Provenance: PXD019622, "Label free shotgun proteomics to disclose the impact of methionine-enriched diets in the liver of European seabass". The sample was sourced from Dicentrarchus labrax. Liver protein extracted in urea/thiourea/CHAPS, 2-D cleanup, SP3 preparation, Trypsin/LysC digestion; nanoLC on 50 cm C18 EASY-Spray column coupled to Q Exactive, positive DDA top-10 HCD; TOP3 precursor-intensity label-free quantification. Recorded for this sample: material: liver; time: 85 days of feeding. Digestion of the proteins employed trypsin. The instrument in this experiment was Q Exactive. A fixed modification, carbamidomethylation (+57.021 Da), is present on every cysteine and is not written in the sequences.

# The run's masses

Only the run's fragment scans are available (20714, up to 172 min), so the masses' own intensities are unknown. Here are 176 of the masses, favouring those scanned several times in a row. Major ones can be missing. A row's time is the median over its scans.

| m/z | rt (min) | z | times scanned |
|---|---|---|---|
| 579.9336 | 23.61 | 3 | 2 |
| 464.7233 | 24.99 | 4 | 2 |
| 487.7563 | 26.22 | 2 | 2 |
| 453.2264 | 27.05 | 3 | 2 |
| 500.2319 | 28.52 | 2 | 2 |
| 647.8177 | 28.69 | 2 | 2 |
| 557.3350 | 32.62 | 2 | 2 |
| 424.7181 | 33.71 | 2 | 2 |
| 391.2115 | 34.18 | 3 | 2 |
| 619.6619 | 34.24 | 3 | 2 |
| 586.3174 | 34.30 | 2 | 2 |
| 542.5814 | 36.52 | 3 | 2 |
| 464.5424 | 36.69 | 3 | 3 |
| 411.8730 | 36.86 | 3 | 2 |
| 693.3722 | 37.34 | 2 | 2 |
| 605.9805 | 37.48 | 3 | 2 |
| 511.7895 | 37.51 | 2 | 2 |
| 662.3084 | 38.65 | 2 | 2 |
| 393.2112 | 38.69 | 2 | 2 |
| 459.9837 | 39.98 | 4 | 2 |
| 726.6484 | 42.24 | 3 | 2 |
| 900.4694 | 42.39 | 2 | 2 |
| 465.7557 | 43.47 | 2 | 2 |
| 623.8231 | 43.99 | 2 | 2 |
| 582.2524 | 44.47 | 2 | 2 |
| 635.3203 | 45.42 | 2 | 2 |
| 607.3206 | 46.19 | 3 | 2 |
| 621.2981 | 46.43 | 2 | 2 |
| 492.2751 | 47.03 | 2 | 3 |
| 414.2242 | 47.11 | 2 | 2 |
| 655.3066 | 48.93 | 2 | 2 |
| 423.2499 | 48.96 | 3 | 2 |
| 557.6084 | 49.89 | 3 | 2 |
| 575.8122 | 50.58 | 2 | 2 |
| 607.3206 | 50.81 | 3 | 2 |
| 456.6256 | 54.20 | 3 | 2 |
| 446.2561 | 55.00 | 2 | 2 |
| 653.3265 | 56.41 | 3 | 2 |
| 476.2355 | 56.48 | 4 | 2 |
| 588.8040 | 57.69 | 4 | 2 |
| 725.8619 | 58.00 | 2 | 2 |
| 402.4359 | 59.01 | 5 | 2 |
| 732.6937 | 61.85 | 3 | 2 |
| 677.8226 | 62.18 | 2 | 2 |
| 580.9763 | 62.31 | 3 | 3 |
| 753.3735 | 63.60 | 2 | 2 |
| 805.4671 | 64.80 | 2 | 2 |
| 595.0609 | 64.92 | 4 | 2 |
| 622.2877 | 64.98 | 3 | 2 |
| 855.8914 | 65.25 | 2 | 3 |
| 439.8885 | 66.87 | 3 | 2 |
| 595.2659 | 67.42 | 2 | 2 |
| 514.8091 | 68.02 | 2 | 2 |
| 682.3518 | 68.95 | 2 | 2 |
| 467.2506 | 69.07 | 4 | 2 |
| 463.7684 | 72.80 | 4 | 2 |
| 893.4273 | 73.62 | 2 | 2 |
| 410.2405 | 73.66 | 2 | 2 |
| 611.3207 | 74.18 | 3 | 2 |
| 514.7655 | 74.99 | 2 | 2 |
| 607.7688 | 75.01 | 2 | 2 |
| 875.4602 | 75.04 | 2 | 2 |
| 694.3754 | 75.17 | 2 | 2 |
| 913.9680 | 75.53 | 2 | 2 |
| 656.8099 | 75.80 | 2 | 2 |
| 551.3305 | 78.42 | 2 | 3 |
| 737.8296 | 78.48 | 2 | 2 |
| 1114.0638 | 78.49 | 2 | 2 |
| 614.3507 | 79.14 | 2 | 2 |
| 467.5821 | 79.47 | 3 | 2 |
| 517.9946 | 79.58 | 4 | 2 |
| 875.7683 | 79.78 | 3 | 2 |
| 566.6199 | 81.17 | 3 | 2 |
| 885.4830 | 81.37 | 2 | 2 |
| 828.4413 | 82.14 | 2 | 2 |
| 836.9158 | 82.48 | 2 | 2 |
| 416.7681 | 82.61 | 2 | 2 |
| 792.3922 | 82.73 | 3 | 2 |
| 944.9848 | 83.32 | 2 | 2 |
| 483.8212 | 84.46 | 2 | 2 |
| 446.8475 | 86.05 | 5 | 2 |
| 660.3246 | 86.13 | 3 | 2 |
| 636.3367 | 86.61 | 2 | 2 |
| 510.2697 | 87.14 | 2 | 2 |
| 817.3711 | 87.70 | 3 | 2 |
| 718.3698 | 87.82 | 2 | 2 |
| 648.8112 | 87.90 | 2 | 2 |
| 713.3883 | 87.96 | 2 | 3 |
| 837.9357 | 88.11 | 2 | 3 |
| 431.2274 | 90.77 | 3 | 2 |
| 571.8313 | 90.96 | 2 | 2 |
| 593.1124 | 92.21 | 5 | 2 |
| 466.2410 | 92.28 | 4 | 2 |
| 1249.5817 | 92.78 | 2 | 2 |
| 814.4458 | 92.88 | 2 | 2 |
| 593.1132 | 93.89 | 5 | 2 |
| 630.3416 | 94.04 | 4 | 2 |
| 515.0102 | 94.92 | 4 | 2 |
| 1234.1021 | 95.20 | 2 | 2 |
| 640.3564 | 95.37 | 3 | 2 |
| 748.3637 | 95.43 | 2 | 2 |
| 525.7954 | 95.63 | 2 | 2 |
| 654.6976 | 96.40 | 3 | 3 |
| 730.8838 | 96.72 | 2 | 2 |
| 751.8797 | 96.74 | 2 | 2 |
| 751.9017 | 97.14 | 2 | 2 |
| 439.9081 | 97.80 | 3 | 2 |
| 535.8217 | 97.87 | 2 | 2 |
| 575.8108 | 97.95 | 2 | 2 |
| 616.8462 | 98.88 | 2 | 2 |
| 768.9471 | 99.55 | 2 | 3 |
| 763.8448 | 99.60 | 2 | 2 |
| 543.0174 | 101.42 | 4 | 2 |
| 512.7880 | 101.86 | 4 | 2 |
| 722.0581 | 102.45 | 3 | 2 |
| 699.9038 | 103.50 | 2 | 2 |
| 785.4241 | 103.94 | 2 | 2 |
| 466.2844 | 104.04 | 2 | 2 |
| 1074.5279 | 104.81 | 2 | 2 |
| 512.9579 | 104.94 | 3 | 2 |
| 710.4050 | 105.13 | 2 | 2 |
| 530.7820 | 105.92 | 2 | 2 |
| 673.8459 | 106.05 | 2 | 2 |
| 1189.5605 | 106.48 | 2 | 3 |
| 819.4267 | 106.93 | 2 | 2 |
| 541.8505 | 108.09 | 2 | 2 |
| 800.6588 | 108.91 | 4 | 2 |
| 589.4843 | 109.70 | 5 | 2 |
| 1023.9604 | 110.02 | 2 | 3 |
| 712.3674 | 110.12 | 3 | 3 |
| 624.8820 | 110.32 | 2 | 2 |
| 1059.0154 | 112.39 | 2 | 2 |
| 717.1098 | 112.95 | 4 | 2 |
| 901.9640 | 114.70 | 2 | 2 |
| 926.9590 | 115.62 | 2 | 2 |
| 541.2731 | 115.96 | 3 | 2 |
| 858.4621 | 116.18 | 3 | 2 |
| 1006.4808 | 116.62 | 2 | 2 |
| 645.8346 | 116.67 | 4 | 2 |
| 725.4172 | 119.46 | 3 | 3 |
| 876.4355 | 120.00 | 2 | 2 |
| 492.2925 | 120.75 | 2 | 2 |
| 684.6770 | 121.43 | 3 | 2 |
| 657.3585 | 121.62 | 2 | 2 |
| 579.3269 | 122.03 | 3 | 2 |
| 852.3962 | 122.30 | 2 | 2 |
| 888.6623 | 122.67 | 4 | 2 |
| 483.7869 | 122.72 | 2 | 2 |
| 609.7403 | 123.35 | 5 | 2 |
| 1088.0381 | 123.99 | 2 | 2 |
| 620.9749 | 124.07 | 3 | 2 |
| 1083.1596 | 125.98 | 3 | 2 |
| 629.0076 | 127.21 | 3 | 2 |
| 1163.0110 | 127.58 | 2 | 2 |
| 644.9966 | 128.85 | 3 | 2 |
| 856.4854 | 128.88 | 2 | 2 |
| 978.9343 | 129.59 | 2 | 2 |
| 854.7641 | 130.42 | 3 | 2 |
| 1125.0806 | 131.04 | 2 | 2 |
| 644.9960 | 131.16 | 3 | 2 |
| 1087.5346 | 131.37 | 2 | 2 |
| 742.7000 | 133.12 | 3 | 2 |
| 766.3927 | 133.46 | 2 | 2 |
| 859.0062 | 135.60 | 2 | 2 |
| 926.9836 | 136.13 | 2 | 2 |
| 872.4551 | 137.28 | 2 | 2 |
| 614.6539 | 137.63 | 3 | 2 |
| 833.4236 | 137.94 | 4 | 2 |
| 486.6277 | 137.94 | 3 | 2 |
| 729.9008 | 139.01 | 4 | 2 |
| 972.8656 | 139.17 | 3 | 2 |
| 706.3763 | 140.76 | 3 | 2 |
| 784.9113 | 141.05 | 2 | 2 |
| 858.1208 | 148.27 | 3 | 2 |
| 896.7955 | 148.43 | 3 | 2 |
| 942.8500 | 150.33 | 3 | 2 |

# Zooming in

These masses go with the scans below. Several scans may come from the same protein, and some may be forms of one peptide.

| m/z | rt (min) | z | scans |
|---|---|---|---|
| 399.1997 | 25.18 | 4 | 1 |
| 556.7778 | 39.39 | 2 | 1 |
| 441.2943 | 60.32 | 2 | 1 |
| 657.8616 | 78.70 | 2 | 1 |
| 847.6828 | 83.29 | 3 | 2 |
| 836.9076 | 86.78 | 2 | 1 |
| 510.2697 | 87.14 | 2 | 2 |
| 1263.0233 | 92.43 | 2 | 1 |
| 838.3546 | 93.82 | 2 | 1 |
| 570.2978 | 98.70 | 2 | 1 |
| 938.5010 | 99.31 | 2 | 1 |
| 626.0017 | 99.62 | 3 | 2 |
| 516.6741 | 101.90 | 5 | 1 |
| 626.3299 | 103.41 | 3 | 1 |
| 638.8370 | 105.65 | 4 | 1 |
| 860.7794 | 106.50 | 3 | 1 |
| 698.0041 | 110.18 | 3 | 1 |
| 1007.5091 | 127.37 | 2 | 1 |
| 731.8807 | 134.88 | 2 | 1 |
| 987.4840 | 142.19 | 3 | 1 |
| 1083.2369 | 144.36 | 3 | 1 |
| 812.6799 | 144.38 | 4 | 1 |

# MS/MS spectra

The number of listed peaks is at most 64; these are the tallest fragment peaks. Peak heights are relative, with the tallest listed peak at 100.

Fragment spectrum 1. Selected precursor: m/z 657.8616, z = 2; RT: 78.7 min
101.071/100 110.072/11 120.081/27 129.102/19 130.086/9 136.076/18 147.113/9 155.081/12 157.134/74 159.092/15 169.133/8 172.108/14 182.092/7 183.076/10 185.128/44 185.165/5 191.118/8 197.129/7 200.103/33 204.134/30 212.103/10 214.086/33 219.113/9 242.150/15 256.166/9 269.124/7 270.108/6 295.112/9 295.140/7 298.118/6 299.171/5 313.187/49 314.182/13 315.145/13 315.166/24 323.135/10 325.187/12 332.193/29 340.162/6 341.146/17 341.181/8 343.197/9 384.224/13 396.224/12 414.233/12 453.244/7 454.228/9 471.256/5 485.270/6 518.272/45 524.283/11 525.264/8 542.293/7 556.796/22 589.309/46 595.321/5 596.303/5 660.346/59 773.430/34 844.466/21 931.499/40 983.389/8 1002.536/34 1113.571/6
Rank 1: ALQASALAAWQGK
Estimated probability: 0.90
Assignments: 101.071 -> immonium Q | 129.102 -> y1-H2O | 130.086 -> y1-NH3 | 147.113 -> y1 | 157.134 -> a2 | 159.092 -> immonium W | 172.108 -> QA-CO internal | 185.128 -> b2 | 200.103 -> QA internal | 204.134 -> y2 | 242.150 -> LQ internal | 256.166 -> ALA internal | 313.187 -> b3 | 314.182 -> y3-H2O | 315.145 -> WQ internal | 315.166 -> y3-NH3 | 332.193 -> y3 | 343.197 -> ASAL internal | 384.224 -> b4 | 453.244 -> b5-H2O | 454.228 -> b5-NH3 | 471.256 -> b5 | 518.272 -> y4 | 524.283 -> b6-H2O | 525.264 -> b6-NH3 | 542.293 -> b6 | 556.796 -> y11-H2O(2+) | 589.309 -> y5 | 660.346 -> y6 | 773.430 -> y7 | 844.466 -> y8 | 931.499 -> y9 | 1002.536 -> y10 | 1113.571 -> y11-NH3

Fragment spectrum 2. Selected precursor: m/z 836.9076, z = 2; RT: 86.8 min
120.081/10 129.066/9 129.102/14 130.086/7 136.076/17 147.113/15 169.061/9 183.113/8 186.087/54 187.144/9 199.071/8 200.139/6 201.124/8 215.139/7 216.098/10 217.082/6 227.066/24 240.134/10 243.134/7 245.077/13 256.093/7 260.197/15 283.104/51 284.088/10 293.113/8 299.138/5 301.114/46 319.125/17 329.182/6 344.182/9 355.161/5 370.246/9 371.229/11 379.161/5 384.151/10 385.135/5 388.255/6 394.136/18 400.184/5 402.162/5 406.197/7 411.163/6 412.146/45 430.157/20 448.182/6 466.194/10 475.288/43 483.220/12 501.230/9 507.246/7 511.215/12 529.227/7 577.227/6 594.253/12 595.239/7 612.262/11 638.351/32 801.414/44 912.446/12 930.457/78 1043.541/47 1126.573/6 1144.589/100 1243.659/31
Rank 1: EN[Deamidated]GQVTIEYYSQLK
Estimated probability: 0.90
Lower-ranked matches: ENGQ[Deamidated]VTIEYYSQLK (0.05)
Positional isomers that this scan does not fully resolve.
Assignments for the first candidate: 129.102 -> y1-H2O | 130.086 -> y1-NH3 | 136.076 -> immonium Y | 147.113 -> y1 | 183.113 -> VT-H2O internal | 186.087 -> GQ internal | 187.144 -> TI-CO internal | 201.124 -> VT internal | 215.139 -> TI internal | 216.098 -> SQ internal | 217.082 -> a2 | 227.066 -> b2-H2O | 243.134 -> IE internal | 245.077 -> b2 | 260.197 -> y2 | 284.088 -> b3-H2O | 293.113 -> EY internal | 301.114 -> N[Deamidated]GQ internal | 329.182 -> QVT internal | 344.182 -> TIE internal | 370.246 -> y3-H2O | 371.229 -> y3-NH3 | 379.161 -> YSQ internal | 388.255 -> y3 | 400.184 -> N[Deamidated]GQV internal | 402.162 -> a4 | 406.197 -> IEY internal | 412.146 -> b4-H2O | 430.157 -> b4 | 475.288 -> y4 | 501.230 -> a5 | 507.246 -> TIEY internal | 511.215 -> b5-H2O | 529.227 -> b5 | 612.262 -> b6-H2O | 638.351 -> y5 | 801.414 -> y6 | 912.446 -> y7-H2O | 930.457 -> y7 | 1043.541 -> y8 | 1126.573 -> y9-H2O | 1144.589 -> y9 | 1243.659 -> y10

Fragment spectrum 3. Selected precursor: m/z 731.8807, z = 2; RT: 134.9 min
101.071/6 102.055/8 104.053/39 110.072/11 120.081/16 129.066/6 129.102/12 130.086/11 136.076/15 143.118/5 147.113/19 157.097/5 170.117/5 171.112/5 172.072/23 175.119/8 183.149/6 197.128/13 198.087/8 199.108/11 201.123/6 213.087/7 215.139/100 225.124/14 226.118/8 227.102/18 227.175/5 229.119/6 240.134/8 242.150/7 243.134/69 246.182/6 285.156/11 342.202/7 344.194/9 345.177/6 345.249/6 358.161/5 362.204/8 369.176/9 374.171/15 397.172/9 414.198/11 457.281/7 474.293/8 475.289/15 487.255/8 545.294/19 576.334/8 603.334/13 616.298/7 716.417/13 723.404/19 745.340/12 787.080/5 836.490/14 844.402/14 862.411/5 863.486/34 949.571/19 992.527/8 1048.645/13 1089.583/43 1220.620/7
Rank 1: EIMPQ[Deamidated]FLEEVVK
Estimated probability: 0.99
Assignments: 102.055 -> a1 | 104.053 -> immonium M | 120.081 -> immonium F | 129.102 -> y1-H2O | 130.086 -> y1-NH3 | 147.113 -> y1 | 199.108 -> PQ[Deamidated]-CO internal | 201.123 -> EV-CO internal | 215.139 -> a2 | 225.124 -> b2-H2O | 227.102 -> PQ[Deamidated] internal | 229.119 -> EV internal | 243.134 -> b2 | 246.182 -> y2 | 345.249 -> y3 | 358.161 -> EEV internal | 374.171 -> b3 | 474.293 -> y4 | 487.255 -> PQ[Deamidated]FL internal | 545.294 -> y9(2+) | 603.334 -> y5 | 616.298 -> PQ[Deamidated]FLE internal | 716.417 -> y6 | 745.340 -> PQ[Deamidated]FLEE internal | 863.486 -> y7 | 992.527 -> y8 | 1089.583 -> y9 | 1220.620 -> y10

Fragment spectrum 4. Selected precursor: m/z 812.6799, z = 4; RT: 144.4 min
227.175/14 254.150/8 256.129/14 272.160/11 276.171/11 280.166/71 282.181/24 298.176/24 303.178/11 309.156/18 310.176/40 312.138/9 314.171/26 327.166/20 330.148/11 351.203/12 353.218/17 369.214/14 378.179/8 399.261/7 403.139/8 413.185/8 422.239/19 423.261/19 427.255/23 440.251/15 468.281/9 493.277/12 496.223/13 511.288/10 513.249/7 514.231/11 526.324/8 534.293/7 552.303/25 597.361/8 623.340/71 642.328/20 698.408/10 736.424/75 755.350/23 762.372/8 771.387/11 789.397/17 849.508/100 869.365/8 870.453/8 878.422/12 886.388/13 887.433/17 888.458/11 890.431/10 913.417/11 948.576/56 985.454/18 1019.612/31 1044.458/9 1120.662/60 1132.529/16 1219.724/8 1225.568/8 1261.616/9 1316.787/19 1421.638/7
Rank 1: SAPALACGNAMVFKPSPMTPVTAVILAEIYK
Estimated probability: 0.99
Assignments: 227.175 -> IL internal | 254.150 -> VTA-H2O internal | 256.129 -> b3 | 272.160 -> VTA internal | 276.171 -> FK internal | 280.166 -> TPV-H2O internal | 282.181 -> PAL internal | 298.176 -> TPV internal | 309.156 -> b4-H2O | 310.176 -> y2 | 312.138 -> PMT-H2O internal | 314.171 -> LAE internal | 327.166 -> b4 | 330.148 -> PMT internal | 353.218 -> APAL internal | 369.214 -> PVTA internal | 403.139 -> ACGN internal | 413.185 -> PSPM internal | 422.239 -> b5-H2O | 423.261 -> y3 | 427.255 -> ILAE internal | 440.251 -> b5 | 468.281 -> PVTAV internal | 493.277 -> b6-H2O | 511.288 -> b6 | 513.249 -> PALAC internal | 514.231 -> PSPMT internal | 534.293 -> y4-H2O | 552.303 -> y4 | 623.340 -> y5 | 736.424 -> y6 | 849.508 -> y7 | 913.417 -> b10 | 948.576 -> y8 | 1019.612 -> y9 | 1044.458 -> b11 | 1120.662 -> y10 | 1219.724 -> y11 | 1316.787 -> y12

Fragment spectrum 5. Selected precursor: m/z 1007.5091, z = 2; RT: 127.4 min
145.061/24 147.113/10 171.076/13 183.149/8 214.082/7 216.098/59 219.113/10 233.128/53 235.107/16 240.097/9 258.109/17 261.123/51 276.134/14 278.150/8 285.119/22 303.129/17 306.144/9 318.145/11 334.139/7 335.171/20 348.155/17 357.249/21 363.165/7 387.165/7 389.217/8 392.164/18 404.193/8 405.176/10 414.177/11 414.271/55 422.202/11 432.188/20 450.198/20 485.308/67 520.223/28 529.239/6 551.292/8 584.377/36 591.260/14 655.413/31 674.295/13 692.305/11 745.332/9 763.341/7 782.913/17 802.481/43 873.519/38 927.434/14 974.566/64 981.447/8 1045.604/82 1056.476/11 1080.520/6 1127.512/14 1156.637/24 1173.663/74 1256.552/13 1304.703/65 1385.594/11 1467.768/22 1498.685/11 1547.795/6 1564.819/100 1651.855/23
Rank 1: SGAFSPYMQATAFAVAGPLK
Estimated probability: 0.99
Assignments: 145.061 -> b2 | 147.113 -> y1 | 216.098 -> b3 | 219.113 -> AF internal | 233.128 -> PY-CO internal | 235.107 -> FS internal | 261.123 -> PY internal | 276.134 -> GAF internal | 306.144 -> AFS internal | 335.171 -> a4 | 348.155 -> SPY internal | 357.249 -> y3 | 363.165 -> b4 | 389.217 -> AFAV internal | 392.164 -> PYM internal | 414.271 -> y4 | 422.202 -> a5 | 432.188 -> b5-H2O | 450.198 -> b5 | 485.308 -> y5 | 520.223 -> PYMQ internal | 529.239 -> b6-H2O | 584.377 -> y6 | 591.260 -> PYMQA internal | 655.413 -> y7 | 692.305 -> b7-H2O | 782.913 -> y15(2+) | 802.481 -> y8 | 873.519 -> y9 | 974.566 -> y10 | 1045.604 -> y11 | 1156.637 -> y12-NH3 | 1173.663 -> y12 | 1304.703 -> y13 | 1467.768 -> y14 | 1547.795 -> y15-NH3 | 1564.819 -> y15 | 1651.855 -> y16

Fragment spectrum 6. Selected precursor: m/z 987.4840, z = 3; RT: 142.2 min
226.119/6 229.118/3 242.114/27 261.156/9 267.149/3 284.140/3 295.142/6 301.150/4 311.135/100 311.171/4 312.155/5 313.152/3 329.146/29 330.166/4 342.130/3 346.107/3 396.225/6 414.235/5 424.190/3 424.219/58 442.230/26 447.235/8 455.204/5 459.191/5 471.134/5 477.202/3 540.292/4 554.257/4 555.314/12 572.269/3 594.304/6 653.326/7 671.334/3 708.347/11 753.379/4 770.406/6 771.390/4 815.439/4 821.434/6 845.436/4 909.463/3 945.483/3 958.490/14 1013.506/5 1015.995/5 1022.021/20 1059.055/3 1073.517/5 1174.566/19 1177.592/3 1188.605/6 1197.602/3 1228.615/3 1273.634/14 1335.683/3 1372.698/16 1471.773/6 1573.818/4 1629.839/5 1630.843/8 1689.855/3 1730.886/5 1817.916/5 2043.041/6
Rank 1: [Acetyl]-AQSILDTM[Oxidation]PGASTGTVVVTDHLNFWGGK
Estimated probability: 0.99
Assignments: 226.119 -> PGA internal | 229.118 -> LD internal | 242.114 -> b2 | 261.156 -> y3 | 301.150 -> a3 | 311.135 -> b3-H2O | 312.155 -> LDT-H2O internal | 313.152 -> PGAS internal | 329.146 -> b3 | 330.166 -> LDT internal | 414.235 -> a4 | 424.219 -> b4-H2O | 442.230 -> b4 | 447.235 -> y4 | 477.202 -> LDTM[Oxidation] internal | 555.314 -> b5 | 594.304 -> y5 | 708.347 -> y6 | 753.379 -> b7-H2O | 771.390 -> b7 | 821.434 -> y7 | 909.463 -> y17(2+) | 958.490 -> y8 | 1013.506 -> y20-NH3(2+) | 1022.021 -> y20(2+) | 1073.517 -> y9 | 1174.566 -> y10 | 1273.634 -> y11 | 1372.698 -> y12 | 1471.773 -> y13 | 1629.839 -> y15 | 1630.843 -> y15 13C | 1730.886 -> y16 | 1817.916 -> y17 | 2043.041 -> y20

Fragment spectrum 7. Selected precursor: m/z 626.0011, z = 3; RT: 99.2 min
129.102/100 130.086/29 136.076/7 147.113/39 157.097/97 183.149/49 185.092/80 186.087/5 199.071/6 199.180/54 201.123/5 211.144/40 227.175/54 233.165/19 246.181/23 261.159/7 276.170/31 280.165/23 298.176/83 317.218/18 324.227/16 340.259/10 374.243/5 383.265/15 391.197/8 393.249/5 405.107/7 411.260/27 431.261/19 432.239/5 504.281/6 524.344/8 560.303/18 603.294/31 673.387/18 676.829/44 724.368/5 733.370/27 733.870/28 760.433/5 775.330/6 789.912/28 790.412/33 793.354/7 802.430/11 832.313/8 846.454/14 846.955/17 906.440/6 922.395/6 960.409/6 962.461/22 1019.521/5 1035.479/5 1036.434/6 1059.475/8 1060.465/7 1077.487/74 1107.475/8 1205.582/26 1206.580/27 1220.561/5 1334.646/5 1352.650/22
Rank 1: SPLLIFKDCELENAVK
Estimated probability: 0.99
Assignments: 129.102 -> y1-H2O | 130.086 -> y1-NH3 | 147.113 -> y1 | 157.097 -> a2 | 183.149 -> PL-CO internal | 185.092 -> b2 | 186.087 -> NA internal | 199.180 -> LL-CO internal | 211.144 -> PL internal | 227.175 -> LL internal | 233.165 -> IF-CO internal | 246.181 -> y2 | 261.159 -> IF internal | 276.170 -> FK internal | 280.165 -> b3-H2O | 298.176 -> b3 | 317.218 -> y3 | 324.227 -> PLL internal | 340.259 -> LLI internal | 374.243 -> LIF internal | 383.265 -> a4 | 391.197 -> FKD internal | 393.249 -> b4-H2O | 405.107 -> DCE internal | 411.260 -> b4 | 431.261 -> y4 | 504.281 -> IFKD internal | 524.344 -> b5 | 560.303 -> y5 | 603.294 -> y10(2+) | 673.387 -> y6 | 676.829 -> y11(2+) | 724.368 -> y12-H2O(2+) | 733.370 -> y12(2+) | 733.870 -> y12(2+) 13C | 789.912 -> y13(2+) | 790.412 -> y13(2+) 13C | 802.430 -> y7 | 846.454 -> y14(2+) | 846.955 -> y14(2+) 13C | 962.461 -> y8 | 1059.475 -> y9-H2O | 1060.465 -> y9-NH3 | 1077.487 -> y9 | 1205.582 -> y10 | 1206.580 -> y10 13C | 1334.646 -> y11-H2O | 1352.650 -> y11

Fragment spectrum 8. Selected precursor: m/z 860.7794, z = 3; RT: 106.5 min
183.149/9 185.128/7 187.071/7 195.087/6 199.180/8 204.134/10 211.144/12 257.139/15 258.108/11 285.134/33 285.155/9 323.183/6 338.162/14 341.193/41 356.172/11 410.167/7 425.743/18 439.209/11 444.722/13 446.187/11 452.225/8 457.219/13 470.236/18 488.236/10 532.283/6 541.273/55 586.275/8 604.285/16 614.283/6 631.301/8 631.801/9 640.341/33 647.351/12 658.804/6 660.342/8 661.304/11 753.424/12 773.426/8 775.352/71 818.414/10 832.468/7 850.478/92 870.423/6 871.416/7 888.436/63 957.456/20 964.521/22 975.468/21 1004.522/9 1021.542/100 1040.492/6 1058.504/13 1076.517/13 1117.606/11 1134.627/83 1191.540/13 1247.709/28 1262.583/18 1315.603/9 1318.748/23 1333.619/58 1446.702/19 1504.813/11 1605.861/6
Rank 1: HFATFGNLSTS[Formyl]AAILGNPLVAEHGK
Estimated probability: 0.90
Assignments: 183.149 -> PL-CO internal | 185.128 -> AI internal | 187.071 -> S[Formyl]A internal | 195.087 -> HG internal | 204.134 -> y2 | 211.144 -> PL internal | 257.139 -> a2 | 258.108 -> S[Formyl]AA internal | 285.134 -> b2 | 285.155 -> GNL internal | 323.183 -> y3-H2O | 338.162 -> b3-H2O | 341.193 -> y3 | 356.172 -> b3 | 425.743 -> y8(2+) | 439.209 -> b4-H2O | 444.722 -> b8(2+) | 452.225 -> y4-H2O | 457.219 -> b4 | 470.236 -> y4 | 488.236 -> b9(2+) | 541.273 -> y5 | 586.275 -> b5-H2O | 604.285 -> b5 | 640.341 -> y6 | 647.351 -> PLVAEH internal | 658.804 -> b13-NH3(2+) | 661.304 -> b6 | 753.424 -> y7 | 775.352 -> b7 | 832.468 -> y8-H2O | 850.478 -> y8 | 870.423 -> b8-H2O | 871.416 -> b8-NH3 | 888.436 -> b8 | 957.456 -> b9-H2O | 964.521 -> y9 | 975.468 -> b9 | 1004.522 -> y10-NH3 | 1021.542 -> y10 | 1058.504 -> b10-H2O | 1076.517 -> b10 | 1117.606 -> y11-NH3 | 1134.627 -> y11 | 1191.540 -> b11 | 1247.709 -> y12 | 1262.583 -> b12 | 1315.603 -> b13-H2O | 1318.748 -> y13 | 1333.619 -> b13 | 1446.702 -> b14 | 1504.813 -> y15 | 1605.861 -> y16

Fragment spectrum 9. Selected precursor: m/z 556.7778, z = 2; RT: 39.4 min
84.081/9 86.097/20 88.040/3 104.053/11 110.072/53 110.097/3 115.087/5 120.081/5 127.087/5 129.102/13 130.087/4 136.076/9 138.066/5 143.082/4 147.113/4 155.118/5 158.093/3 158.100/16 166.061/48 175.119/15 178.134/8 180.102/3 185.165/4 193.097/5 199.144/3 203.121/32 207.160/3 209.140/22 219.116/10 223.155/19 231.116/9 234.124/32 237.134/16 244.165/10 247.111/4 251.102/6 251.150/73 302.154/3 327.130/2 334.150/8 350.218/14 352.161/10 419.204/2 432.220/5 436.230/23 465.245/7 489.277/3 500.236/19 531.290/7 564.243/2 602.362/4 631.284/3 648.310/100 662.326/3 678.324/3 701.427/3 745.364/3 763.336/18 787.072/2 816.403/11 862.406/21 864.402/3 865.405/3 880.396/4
Rank 1: IHVDPDNFR
Estimated probability: 0.65
Lower-ranked matches: LHVDPDNFR (0.35)
These differ only by I and L, which have the same mass.
Assignments for the first candidate: 86.097 -> immonium L/I | 88.040 -> immonium D | 110.072 -> immonium H | 120.081 -> immonium F | 158.093 -> y1-NH3 | 175.119 -> y1 | 209.140 -> HV-CO internal | 223.155 -> a2 | 237.134 -> HV internal | 251.150 -> b2 | 327.130 -> PDN internal | 350.218 -> b3 | 352.161 -> HVD internal | 419.204 -> y3-NH3 | 436.230 -> y3 | 465.245 -> b4 | 500.236 -> y8(2+) | 631.284 -> y5-NH3 | 648.310 -> y5 | 763.336 -> y6 | 862.406 -> y7

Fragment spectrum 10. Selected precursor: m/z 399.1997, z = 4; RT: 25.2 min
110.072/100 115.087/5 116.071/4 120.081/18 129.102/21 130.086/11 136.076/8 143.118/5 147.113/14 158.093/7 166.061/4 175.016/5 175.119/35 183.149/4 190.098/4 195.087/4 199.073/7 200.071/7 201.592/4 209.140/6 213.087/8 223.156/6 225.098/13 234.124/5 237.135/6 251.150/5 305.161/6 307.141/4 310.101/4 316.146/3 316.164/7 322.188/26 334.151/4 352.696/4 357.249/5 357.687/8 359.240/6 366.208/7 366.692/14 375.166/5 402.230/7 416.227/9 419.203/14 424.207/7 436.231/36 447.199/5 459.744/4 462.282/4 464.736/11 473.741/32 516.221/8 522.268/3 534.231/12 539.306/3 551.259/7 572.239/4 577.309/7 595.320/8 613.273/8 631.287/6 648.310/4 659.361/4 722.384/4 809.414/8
Rank 1: HSEKIHVDPDNFR
Estimated probability: 0.65
Lower-ranked matches: HSEKLHVDPDNFR (0.35)
These differ only by I and L, which have the same mass.
Assignments for the first candidate: 110.072 -> immonium H | 120.081 -> immonium F | 158.093 -> y1-NH3 | 175.119 -> y1 | 209.140 -> HV-CO internal | 213.087 -> DP internal | 223.156 -> IH-CO internal | 225.098 -> b2 | 237.135 -> HV internal | 251.150 -> IH internal | 305.161 -> y2-NH3 | 316.146 -> y5-NH3(2+) | 316.164 -> b8(3+) | 322.188 -> y2 | 357.687 -> b6-H2O(2+) | 366.692 -> b6(2+) | 416.227 -> b7(2+) | 419.203 -> y3-NH3 | 436.231 -> y3 | 464.736 -> b8-H2O(2+) | 473.741 -> b8(2+) | 522.268 -> b9(2+) | 534.231 -> y4-NH3 | 551.259 -> y4 | 577.309 -> b5-H2O | 595.320 -> b5 | 631.287 -> y5-NH3 | 648.310 -> y5

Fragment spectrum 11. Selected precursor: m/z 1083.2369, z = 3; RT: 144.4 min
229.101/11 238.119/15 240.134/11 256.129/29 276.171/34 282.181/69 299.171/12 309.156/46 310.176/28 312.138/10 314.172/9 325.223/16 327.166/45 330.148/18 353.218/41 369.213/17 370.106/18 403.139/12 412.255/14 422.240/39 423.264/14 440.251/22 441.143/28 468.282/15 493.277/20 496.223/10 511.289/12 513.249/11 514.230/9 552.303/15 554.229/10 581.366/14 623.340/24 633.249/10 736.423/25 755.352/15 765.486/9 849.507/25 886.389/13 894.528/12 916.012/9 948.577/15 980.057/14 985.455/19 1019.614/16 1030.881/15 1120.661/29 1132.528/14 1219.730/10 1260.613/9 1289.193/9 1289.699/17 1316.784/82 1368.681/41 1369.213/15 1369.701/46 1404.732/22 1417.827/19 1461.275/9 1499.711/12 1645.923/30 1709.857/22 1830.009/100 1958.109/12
Same neutral mass as scan 4, in a different charge state and at about the same time. Shared peaks include that scan's y5, y6, y7, y8, y9, y10, y11 and y12.
Rank 1: SAPALACGNAMVFKPSPMTPVTAVILAEIYK
Estimated probability: 0.99
Assignments: 229.101 -> PM internal | 238.119 -> b3-H2O | 240.134 -> APA internal | 256.129 -> b3 | 276.171 -> FK internal | 282.181 -> PAL internal | 299.171 -> a4 | 309.156 -> b4-H2O | 310.176 -> y2 | 312.138 -> PMT-H2O internal | 314.172 -> LAE internal | 327.166 -> b4 | 330.148 -> PMT internal | 353.218 -> APAL internal | 369.213 -> PVTA internal | 403.139 -> ACGN internal | 412.255 -> a5 | 422.240 -> b5-H2O | 423.264 -> y3 | 440.251 -> b5 | 468.282 -> PVTAV internal | 493.277 -> b6-H2O | 511.289 -> b6 | 513.249 -> PALAC internal | 514.230 -> PSPMT internal | 552.303 -> y4 | 581.366 -> PVTAVI internal | 623.340 -> y5 | 736.423 -> y6 | 849.507 -> y7 | 948.577 -> y8 | 1019.614 -> y9 | 1120.661 -> y10 | 1219.730 -> y11 | 1289.193 -> y24(2+) | 1289.699 -> y24(2+) 13C | 1316.784 -> y12 | 1369.213 -> y25(2+) | 1404.732 -> y26(2+) | 1417.827 -> y13 | 1461.275 -> y27(2+) | 1645.923 -> y15 | 1830.009 -> y17 | 1958.109 -> y18

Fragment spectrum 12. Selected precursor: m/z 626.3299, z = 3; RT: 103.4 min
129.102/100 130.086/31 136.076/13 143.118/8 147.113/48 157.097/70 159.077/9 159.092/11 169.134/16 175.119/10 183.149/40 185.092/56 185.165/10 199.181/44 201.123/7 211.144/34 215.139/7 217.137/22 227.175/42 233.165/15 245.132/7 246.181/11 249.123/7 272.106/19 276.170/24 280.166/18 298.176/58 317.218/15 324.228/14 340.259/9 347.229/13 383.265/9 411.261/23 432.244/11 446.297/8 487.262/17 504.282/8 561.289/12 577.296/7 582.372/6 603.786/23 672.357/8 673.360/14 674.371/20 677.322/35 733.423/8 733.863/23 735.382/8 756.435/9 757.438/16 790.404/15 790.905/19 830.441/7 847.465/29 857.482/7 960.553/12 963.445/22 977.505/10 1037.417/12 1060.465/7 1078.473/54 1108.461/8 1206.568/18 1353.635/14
Against scan 7, the neutral mass is about 0.99 Da heavier. The peaks in common include that scan's b2, b3, b4, y1, y2 and y3. Moved by the same mass: that scan's y4 to 432.244, y5 to 561.289, y6 to 674.371, y8 to 963.445, y9 to 1078.473.
Rank 1: SPLLIFKDCELEN[Deamidated]AVK
Estimated probability: 0.99
Assignments: 129.102 -> y1-H2O | 130.086 -> y1-NH3 | 147.113 -> y1 | 157.097 -> a2 | 183.149 -> PL-CO internal | 185.092 -> b2 | 199.181 -> LL-CO internal | 211.144 -> PL internal | 227.175 -> LL internal | 246.181 -> y2 | 276.170 -> FK internal | 280.166 -> b3-H2O | 298.176 -> b3 | 317.218 -> y3 | 324.228 -> PLL internal | 340.259 -> LLI internal | 383.265 -> a4 | 411.261 -> b4 | 432.244 -> y4 | 504.282 -> IFKD internal | 561.289 -> y5 | 603.786 -> y10(2+) | 674.371 -> y6 | 677.322 -> y11(2+) | 733.863 -> y12(2+) | 790.404 -> y13(2+) | 790.905 -> y13(2+) 13C | 963.445 -> y8 | 1060.465 -> y9-H2O | 1078.473 -> y9 | 1206.568 -> y10 | 1353.635 -> y11

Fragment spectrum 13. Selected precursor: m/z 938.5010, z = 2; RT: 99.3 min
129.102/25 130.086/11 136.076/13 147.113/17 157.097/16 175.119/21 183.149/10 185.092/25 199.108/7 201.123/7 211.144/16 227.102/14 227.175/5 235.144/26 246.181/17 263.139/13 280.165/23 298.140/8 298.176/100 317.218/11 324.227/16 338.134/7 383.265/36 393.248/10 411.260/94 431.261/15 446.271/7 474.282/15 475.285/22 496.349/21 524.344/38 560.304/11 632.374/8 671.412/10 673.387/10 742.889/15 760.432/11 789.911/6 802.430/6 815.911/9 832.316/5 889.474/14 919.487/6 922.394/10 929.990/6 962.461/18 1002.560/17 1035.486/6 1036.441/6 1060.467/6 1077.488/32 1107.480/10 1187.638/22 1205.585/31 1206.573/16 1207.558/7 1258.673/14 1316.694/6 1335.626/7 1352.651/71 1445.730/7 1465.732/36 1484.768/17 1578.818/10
Same neutral mass as scan 7, in a different charge state and at about the same time. The peaks in common include scan 7's y5, y6, y7, y8, y9, y10, y11 and y13(2+).
Rank 1: SPLLIFKDCELENAVK
Estimated probability: 0.99
Assignments: 129.102 -> y1-H2O | 130.086 -> y1-NH3 | 147.113 -> y1 | 157.097 -> a2 | 183.149 -> PL-CO internal | 185.092 -> b2 | 211.144 -> PL internal | 227.175 -> LL internal | 246.181 -> y2 | 280.165 -> b3-H2O | 298.176 -> b3 | 317.218 -> y3 | 324.227 -> PLL internal | 383.265 -> a4 | 393.248 -> b4-H2O | 411.260 -> b4 | 431.261 -> y4 | 496.349 -> a5 | 524.344 -> b5 | 560.304 -> y5 | 671.412 -> b6 | 673.387 -> y6 | 789.911 -> y13(2+) | 802.430 -> y7 | 815.911 -> b14(2+) | 929.990 -> precursor-NH3(2+) | 962.461 -> y8 | 1060.467 -> y9-NH3 | 1077.488 -> y9 | 1205.585 -> y10 | 1316.694 -> b11 | 1335.626 -> y11-NH3 | 1352.651 -> y11 | 1445.730 -> b12 | 1465.732 -> y12 | 1578.818 -> y13

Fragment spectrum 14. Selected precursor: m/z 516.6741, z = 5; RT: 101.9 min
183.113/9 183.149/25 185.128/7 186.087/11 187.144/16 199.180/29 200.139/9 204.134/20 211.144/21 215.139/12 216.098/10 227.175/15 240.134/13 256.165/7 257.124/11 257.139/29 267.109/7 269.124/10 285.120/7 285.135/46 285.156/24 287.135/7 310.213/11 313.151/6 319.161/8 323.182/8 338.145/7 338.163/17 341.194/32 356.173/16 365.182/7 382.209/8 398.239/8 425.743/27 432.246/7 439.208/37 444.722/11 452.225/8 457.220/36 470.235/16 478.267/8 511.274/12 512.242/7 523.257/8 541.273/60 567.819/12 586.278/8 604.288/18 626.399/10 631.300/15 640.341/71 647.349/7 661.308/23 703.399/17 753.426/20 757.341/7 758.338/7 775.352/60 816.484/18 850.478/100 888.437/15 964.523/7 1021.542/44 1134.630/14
Rank 1: HFATFGNLSTNAAILGNPLVAEHGK
Estimated probability: 0.99
Assignments: 183.149 -> PL-CO internal | 185.128 -> AI internal | 186.087 -> NA internal | 199.180 -> IL-CO internal | 204.134 -> y2 | 211.144 -> PL internal | 216.098 -> TN internal | 227.175 -> IL internal | 256.165 -> AAI internal | 257.124 -> NAA internal | 257.139 -> a2 | 267.109 -> EH internal | 269.124 -> GNP internal | 285.135 -> b2 | 285.156 -> GNL internal | 287.135 -> TNA internal | 310.213 -> PLV internal | 323.182 -> y3-H2O | 338.145 -> AEH internal | 338.163 -> b3-H2O | 341.194 -> y3 | 356.173 -> b3 | 382.209 -> LGNP internal | 398.239 -> ILGN internal | 425.743 -> y8(2+) | 439.208 -> b4-H2O | 444.722 -> b8(2+) | 452.225 -> y4-H2O | 457.220 -> b4 | 470.235 -> y4 | 511.274 -> y10(2+) | 523.257 -> y5-H2O | 541.273 -> y5 | 567.819 -> y11(2+) | 586.278 -> b5-H2O | 604.288 -> b5 | 631.300 -> b12(2+) | 640.341 -> y6 | 647.349 -> PLVAEH internal | 661.308 -> b6 | 753.426 -> y7 | 757.341 -> b7-H2O | 775.352 -> b7 | 850.478 -> y8 | 888.437 -> b8 | 964.523 -> y9 | 1021.542 -> y10 | 1134.630 -> y11

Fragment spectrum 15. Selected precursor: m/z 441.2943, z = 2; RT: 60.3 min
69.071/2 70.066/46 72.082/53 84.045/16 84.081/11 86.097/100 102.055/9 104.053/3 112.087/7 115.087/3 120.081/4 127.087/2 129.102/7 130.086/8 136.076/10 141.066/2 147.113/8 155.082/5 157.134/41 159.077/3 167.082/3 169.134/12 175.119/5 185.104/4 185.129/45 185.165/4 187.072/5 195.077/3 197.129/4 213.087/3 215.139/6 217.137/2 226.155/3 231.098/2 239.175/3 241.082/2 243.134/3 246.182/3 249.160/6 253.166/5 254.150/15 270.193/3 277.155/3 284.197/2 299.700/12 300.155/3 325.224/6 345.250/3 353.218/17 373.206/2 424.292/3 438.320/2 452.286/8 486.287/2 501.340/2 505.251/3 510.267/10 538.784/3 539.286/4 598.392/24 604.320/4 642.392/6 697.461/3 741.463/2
Rank 1: ALVPGVVVK
Estimated probability: 0.99
Assignments: 70.066 -> immonium P | 72.082 -> immonium V | 84.081 -> immonium K-NH3 | 86.097 -> immonium L/I | 127.087 -> PG-CO internal | 129.102 -> y1-H2O | 130.086 -> y1-NH3 | 147.113 -> y1 | 155.082 -> PG internal | 157.134 -> a2 | 169.134 -> VP-CO internal | 185.129 -> b2 | 197.129 -> VP internal | 246.182 -> y2 | 254.150 -> VPG internal | 284.197 -> b3 | 299.700 -> y6(2+) | 345.250 -> y3 | 353.218 -> VPGV internal | 452.286 -> PGVVV internal | 501.340 -> y5 | 598.392 -> y6 | 697.461 -> y7

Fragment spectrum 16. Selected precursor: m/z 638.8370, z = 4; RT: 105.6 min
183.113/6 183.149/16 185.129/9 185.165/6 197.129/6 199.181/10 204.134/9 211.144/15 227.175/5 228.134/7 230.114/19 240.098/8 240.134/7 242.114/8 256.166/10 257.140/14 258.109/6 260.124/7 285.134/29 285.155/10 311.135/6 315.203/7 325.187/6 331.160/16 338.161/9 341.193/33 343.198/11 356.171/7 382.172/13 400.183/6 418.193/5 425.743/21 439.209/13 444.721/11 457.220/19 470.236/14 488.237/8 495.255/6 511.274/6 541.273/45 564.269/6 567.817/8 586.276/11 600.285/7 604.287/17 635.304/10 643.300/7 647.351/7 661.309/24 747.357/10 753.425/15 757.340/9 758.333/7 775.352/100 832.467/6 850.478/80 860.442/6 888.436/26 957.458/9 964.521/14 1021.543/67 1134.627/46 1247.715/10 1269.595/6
Relative to scan 8, this peptide measures about 28.00 Da lighter. The peaks in common include that scan's y5, y7, y8, y8(2+), y9, y10, y11 and y12.
Rank 1: HFATFGNLSTSAAILGNPLVAEHGK
Estimated probability: 0.99
Assignments: 183.149 -> PL-CO internal | 185.129 -> AI internal | 199.181 -> IL-CO internal | 204.134 -> y2 | 211.144 -> PL internal | 227.175 -> IL internal | 228.134 -> NL internal | 230.114 -> SAA internal | 242.114 -> TSA-H2O internal | 256.166 -> AAI internal | 257.140 -> a2 | 260.124 -> TSA internal | 285.134 -> b2 | 285.155 -> GNL internal | 325.187 -> NPL internal | 331.160 -> b6(2+) | 338.161 -> b3-H2O | 341.193 -> y3 | 343.198 -> SAAI internal | 356.171 -> b3 | 425.743 -> y8(2+) | 439.209 -> b4-H2O | 444.721 -> b8(2+) | 457.220 -> b4 | 470.236 -> y4 | 488.237 -> b9(2+) | 511.274 -> y10(2+) | 541.273 -> y5 | 567.817 -> y11(2+) | 586.276 -> b5-H2O | 604.287 -> b5 | 643.300 -> b6-H2O | 647.351 -> PLVAEH internal | 661.309 -> b6 | 747.357 -> a7 | 753.425 -> y7 | 757.340 -> b7-H2O | 775.352 -> b7 | 832.467 -> y8-H2O | 850.478 -> y8 | 860.442 -> a8 | 888.436 -> b8 | 957.458 -> b9-H2O | 964.521 -> y9 | 1021.543 -> y10 | 1134.627 -> y11 | 1247.715 -> y12

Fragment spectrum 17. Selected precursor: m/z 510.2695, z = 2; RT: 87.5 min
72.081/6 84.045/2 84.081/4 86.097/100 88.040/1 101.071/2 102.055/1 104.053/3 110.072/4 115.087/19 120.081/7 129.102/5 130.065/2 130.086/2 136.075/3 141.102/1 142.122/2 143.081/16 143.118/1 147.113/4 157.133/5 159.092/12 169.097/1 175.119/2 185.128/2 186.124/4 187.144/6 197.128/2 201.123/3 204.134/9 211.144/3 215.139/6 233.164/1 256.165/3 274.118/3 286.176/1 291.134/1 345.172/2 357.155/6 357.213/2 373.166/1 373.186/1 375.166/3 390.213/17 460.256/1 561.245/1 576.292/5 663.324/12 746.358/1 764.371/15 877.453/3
Rank 1: AAITSWWGK
Estimated probability: 0.99
Assignments: 84.081 -> immonium K-NH3 | 86.097 -> immonium L/I | 115.087 -> a2 | 129.102 -> y1-H2O | 130.086 -> y1-NH3 | 143.081 -> b2 | 147.113 -> y1 | 157.133 -> AI-CO internal | 159.092 -> immonium W | 185.128 -> AI internal | 186.124 -> y2-H2O | 187.144 -> IT-CO internal | 197.128 -> IT-H2O internal | 204.134 -> y2 | 215.139 -> IT internal | 256.165 -> b3 | 274.118 -> SW internal | 286.176 -> AIT internal | 345.172 -> WW-CO internal | 357.155 -> TSW-H2O internal | 357.213 -> b4 | 373.166 -> WW internal | 373.186 -> y3-NH3 | 375.166 -> TSW internal | 390.213 -> y3 | 561.245 -> TSWW internal | 576.292 -> y4 | 663.324 -> y5 | 746.358 -> y6-H2O | 764.371 -> y6 | 877.453 -> y7

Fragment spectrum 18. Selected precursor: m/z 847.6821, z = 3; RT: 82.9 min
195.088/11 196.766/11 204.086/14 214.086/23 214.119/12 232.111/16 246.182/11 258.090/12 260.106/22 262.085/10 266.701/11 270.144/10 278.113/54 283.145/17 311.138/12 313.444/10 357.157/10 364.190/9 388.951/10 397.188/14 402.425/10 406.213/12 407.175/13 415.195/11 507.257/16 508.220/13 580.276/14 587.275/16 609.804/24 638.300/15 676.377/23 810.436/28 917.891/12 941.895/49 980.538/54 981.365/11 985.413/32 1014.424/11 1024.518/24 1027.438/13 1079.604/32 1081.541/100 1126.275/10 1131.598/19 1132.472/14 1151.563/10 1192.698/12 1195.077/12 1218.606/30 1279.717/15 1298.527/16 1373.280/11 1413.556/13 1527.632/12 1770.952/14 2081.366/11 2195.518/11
Rank 1: GGYFM[Oxidation]SPCVLDNCRDDMTCVK
Estimated probability: 0.90
Assignments: 246.182 -> y2 | 260.106 -> b3-H2O | 278.113 -> b3 | 311.138 -> y5-NH3(2+) | 357.157 -> PCV internal | 406.213 -> y3 | 407.175 -> b4-H2O | 507.257 -> y4 | 508.220 -> b5-CH4SO | 638.300 -> y5 | 941.895 -> y15(2+) | 985.413 -> y16(2+) | 1132.472 -> y18(2+) | 1298.527 -> y10 | 1413.556 -> y11

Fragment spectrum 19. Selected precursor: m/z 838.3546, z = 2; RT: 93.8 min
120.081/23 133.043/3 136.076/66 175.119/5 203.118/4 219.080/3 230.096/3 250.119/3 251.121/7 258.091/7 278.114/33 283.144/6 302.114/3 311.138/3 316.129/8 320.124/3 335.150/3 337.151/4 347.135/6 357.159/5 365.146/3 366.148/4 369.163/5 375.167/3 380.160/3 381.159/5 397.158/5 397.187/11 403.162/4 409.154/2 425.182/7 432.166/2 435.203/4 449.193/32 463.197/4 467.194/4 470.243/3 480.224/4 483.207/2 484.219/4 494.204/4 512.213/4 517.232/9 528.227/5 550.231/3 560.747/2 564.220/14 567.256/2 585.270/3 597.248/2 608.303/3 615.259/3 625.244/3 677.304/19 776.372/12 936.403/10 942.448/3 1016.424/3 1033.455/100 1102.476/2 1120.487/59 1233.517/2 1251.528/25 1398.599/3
Rank 1: GGYFMSPCVLDNCR
Estimated probability: 0.99
Assignments: 120.081 -> immonium F | 133.043 -> immonium C(cam) | 136.076 -> immonium Y | 175.119 -> y1 | 219.080 -> MS internal | 230.096 -> PC-CO internal | 250.119 -> a3 | 258.091 -> PC internal | 278.114 -> b3 | 283.144 -> YF-CO internal | 311.138 -> YF internal | 335.150 -> y2 | 357.159 -> PCV internal | 366.148 -> FMS internal | 397.187 -> a4 | 425.182 -> b4 | 432.166 -> y3-NH3 | 449.193 -> y3 | 470.243 -> PCVL internal | 517.232 -> y8(2+) | 560.747 -> y9(2+) | 564.220 -> y4 | 585.270 -> PCVLD internal | 625.244 -> b6-H2O | 677.304 -> y5 | 776.372 -> y6 | 936.403 -> y7 | 1016.424 -> y8-NH3 | 1033.455 -> y8 | 1102.476 -> y9-H2O | 1120.487 -> y9 | 1233.517 -> y10-H2O | 1251.528 -> y10 | 1398.599 -> y11

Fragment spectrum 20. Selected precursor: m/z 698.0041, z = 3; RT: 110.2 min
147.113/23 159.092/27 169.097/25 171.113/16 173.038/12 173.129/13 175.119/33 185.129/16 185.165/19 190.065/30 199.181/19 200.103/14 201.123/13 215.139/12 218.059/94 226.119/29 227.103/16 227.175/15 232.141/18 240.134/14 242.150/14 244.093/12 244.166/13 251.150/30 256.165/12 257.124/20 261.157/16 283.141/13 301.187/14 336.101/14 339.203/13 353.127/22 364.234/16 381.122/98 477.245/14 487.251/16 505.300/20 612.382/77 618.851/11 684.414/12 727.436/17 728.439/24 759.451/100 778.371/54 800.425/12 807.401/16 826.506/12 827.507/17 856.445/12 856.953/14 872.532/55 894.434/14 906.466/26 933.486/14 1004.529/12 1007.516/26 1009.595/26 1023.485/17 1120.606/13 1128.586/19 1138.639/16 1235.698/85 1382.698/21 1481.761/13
Rank 1: unknown

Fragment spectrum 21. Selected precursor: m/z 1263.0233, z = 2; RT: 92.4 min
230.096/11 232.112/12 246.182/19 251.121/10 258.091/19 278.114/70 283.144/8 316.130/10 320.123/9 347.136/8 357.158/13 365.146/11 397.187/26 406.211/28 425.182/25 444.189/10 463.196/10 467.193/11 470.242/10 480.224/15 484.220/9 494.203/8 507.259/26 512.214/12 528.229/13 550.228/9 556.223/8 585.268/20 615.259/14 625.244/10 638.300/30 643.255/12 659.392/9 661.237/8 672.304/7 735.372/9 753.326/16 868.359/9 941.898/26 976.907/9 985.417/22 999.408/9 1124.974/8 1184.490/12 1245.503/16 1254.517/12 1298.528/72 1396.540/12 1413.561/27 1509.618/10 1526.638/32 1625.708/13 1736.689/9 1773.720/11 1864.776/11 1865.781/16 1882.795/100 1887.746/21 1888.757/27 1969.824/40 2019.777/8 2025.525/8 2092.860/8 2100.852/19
Against scan 18, this peptide measures about 15.99 Da lighter. Shared peaks include that scan's y2, y3, y4, y5, y10, y11, y15(2+) and y16(2+).
Rank 1: GGYFMSPCVLDNCRDDMTCVK
Estimated probability: 0.99
Assignments: 230.096 -> PC-CO internal | 246.182 -> y2 | 258.091 -> PC internal | 278.114 -> b3 | 316.130 -> MSP internal | 357.158 -> PCV internal | 397.187 -> a4 | 406.211 -> y3 | 425.182 -> b4 | 444.189 -> SPCV internal | 470.242 -> PCVL internal | 507.259 -> y4 | 528.229 -> a5 | 556.223 -> b5 | 585.268 -> PCVLD internal | 615.259 -> a6 | 625.244 -> b6-H2O | 638.300 -> y5 | 643.255 -> b6 | 753.326 -> y6 | 868.359 -> y7 | 941.898 -> y15(2+) | 976.907 -> y16-NH3(2+) | 985.417 -> y16(2+) | 999.408 -> b9 | 1184.490 -> y9 | 1254.517 -> precursor-NH3(2+) | 1298.528 -> y10 | 1396.540 -> y11-NH3 | 1413.561 -> y11 | 1509.618 -> y12-NH3 | 1526.638 -> y12 | 1625.708 -> y13 | 1864.776 -> y15-H2O | 1865.781 -> y15-NH3 | 1882.795 -> y15 | 1887.746 -> b16 | 1888.757 -> b16 13C | 1969.824 -> y16 | 2100.852 -> y17

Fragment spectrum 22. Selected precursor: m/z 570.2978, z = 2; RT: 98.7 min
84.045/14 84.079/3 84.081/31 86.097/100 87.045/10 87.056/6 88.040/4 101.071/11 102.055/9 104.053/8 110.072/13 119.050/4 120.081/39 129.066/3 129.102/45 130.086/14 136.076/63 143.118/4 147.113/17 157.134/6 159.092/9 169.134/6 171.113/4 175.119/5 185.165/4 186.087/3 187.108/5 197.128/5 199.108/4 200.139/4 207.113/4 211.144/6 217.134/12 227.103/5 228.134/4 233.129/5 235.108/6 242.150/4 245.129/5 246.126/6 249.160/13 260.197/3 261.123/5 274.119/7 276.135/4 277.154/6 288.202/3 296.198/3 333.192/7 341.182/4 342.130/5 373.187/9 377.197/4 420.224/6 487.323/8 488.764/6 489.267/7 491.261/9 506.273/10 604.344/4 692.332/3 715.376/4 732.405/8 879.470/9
Rank 1: YPFQIASWK
Estimated probability: 0.99
Assignments: 84.045 -> immonium Q-NH3 | 84.081 -> immonium K-NH3 | 86.097 -> immonium L/I | 101.071 -> immonium Q | 120.081 -> immonium F | 129.102 -> y1-H2O | 130.086 -> y1-NH3 | 136.076 -> immonium Y | 147.113 -> y1 | 159.092 -> immonium W | 217.134 -> PF-CO internal | 233.129 -> a2 | 242.150 -> QI internal | 245.129 -> PF internal | 261.123 -> b2 | 274.119 -> SW internal | 276.135 -> FQ internal | 333.192 -> y2 | 373.187 -> PFQ internal | 420.224 -> y3 | 488.764 -> y8(2+) | 489.267 -> y8(2+) 13C | 491.261 -> y4 | 604.344 -> y5 | 715.376 -> y6-NH3 | 732.405 -> y6 | 879.470 -> y7

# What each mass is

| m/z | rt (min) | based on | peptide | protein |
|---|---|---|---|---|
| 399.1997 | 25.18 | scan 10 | HSEKIHVDPDNFR (I or L uncertain) | hbba1 |
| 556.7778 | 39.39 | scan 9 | IHVDPDNFR (I or L uncertain) | hbba1 |
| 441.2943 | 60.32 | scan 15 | ALVPGVVVK | uqcrfs1 |
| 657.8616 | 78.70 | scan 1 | ALQASALAAWQGK | aldob |
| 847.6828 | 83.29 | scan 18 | GGYFM[Oxidation]SPCVLDNCRDDMTCVK | Aldehyde dehydrogenase 9 family, member A1a, tandem duplicate 2 (A0A8P4JYZ5) |
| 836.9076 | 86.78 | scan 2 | EN[Deamidated]GQVTIEYYSQLK (site uncertain) | Aldehyde dehydrogenase 9 family, member A1a, tandem duplicate 2 (A0A8P4JYZ5) |
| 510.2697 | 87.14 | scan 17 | AAITSWWGK | hbba1 |
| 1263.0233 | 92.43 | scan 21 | GGYFMSPCVLDNCRDDMTCVK | Aldehyde dehydrogenase 9 family, member A1a, tandem duplicate 2 (A0A8P4JYZ5) |
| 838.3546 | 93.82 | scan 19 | GGYFMSPCVLDNCR | Aldehyde dehydrogenase 9 family, member A1a, tandem duplicate 2 (A0A8P4JYZ5) |
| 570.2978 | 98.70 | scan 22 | YPFQIASWK | Aldehyde dehydrogenase 9 family, member A1a, tandem duplicate 2 (A0A8P4JYZ5) |
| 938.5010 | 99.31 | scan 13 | SPLLIFKDCELENAVK | Aldehyde dehydrogenase 9 family, member A1a, tandem duplicate 2 (A0A8P4JYZ5) |
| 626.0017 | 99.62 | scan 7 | SPLLIFKDCELENAVK | Aldehyde dehydrogenase 9 family, member A1a, tandem duplicate 2 (A0A8P4JYZ5) |
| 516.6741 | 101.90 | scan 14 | HFATFGNLSTNAAILGNPLVAEHGK | a variant or close relative of hbba1 |
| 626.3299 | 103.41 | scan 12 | SPLLIFKDCELEN[Deamidated]AVK | Aldehyde dehydrogenase 9 family, member A1a, tandem duplicate 2 (A0A8P4JYZ5) |
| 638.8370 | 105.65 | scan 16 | HFATFGNLSTSAAILGNPLVAEHGK | hbba1 |
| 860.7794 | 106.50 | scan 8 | HFATFGNLSTS[Formyl]AAILGNPLVAEHGK | hbba1 |
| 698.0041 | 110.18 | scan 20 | unlabelled | - |
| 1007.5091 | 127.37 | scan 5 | SGAFSPYMQATAFAVAGPLK | uqcrfs1 |
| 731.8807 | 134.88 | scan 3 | EIMPQ[Deamidated]FLEEVVK | Aldehyde dehydrogenase 9 family, member A1a, tandem duplicate 2 (A0A8P4JYZ5) |
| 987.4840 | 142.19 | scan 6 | [Acetyl]-AQSILDTM[Oxidation]PGASTGTVVVTDHLNFWGGK | Aldehyde dehydrogenase 9 family, member A1a, tandem duplicate 2 (A0A8P4JYZ5) |
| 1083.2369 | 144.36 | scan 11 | SAPALACGNAMVFKPSPMTPVTAVILAEIYK | Aldehyde dehydrogenase 9 family, member A1a, tandem duplicate 2 (A0A8P4JYZ5) |
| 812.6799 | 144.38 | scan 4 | SAPALACGNAMVFKPSPMTPVTAVILAEIYK | Aldehyde dehydrogenase 9 family, member A1a, tandem duplicate 2 (A0A8P4JYZ5) |

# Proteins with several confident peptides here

- Scans 2, 3, 4, 6, 7, 11, 12, 13, 18, 19, 21 and 22: 8 peptides of Aldehyde dehydrogenase 9 family, member A1a, tandem duplicate 2 (LOC127350611, A0A8P4JYZ5). These scans cover residues 43-70, 210-249, 311-326, 351-362, 421-441 and 520-533 of its 546 residues.
- Scans 5 and 15: 2 peptides of Cytochrome b-c1 complex subunit Rieske, mitochondrial (uqcrfs1, A0A8C4HR65). These scans cover residues 8-36 of its 273 residues.
- Scans 8, 9, 10, 14, 16 and 17: 5 peptides of Ba1 globin, like (hbba1, A0A8C4DPK7) or of its close relatives.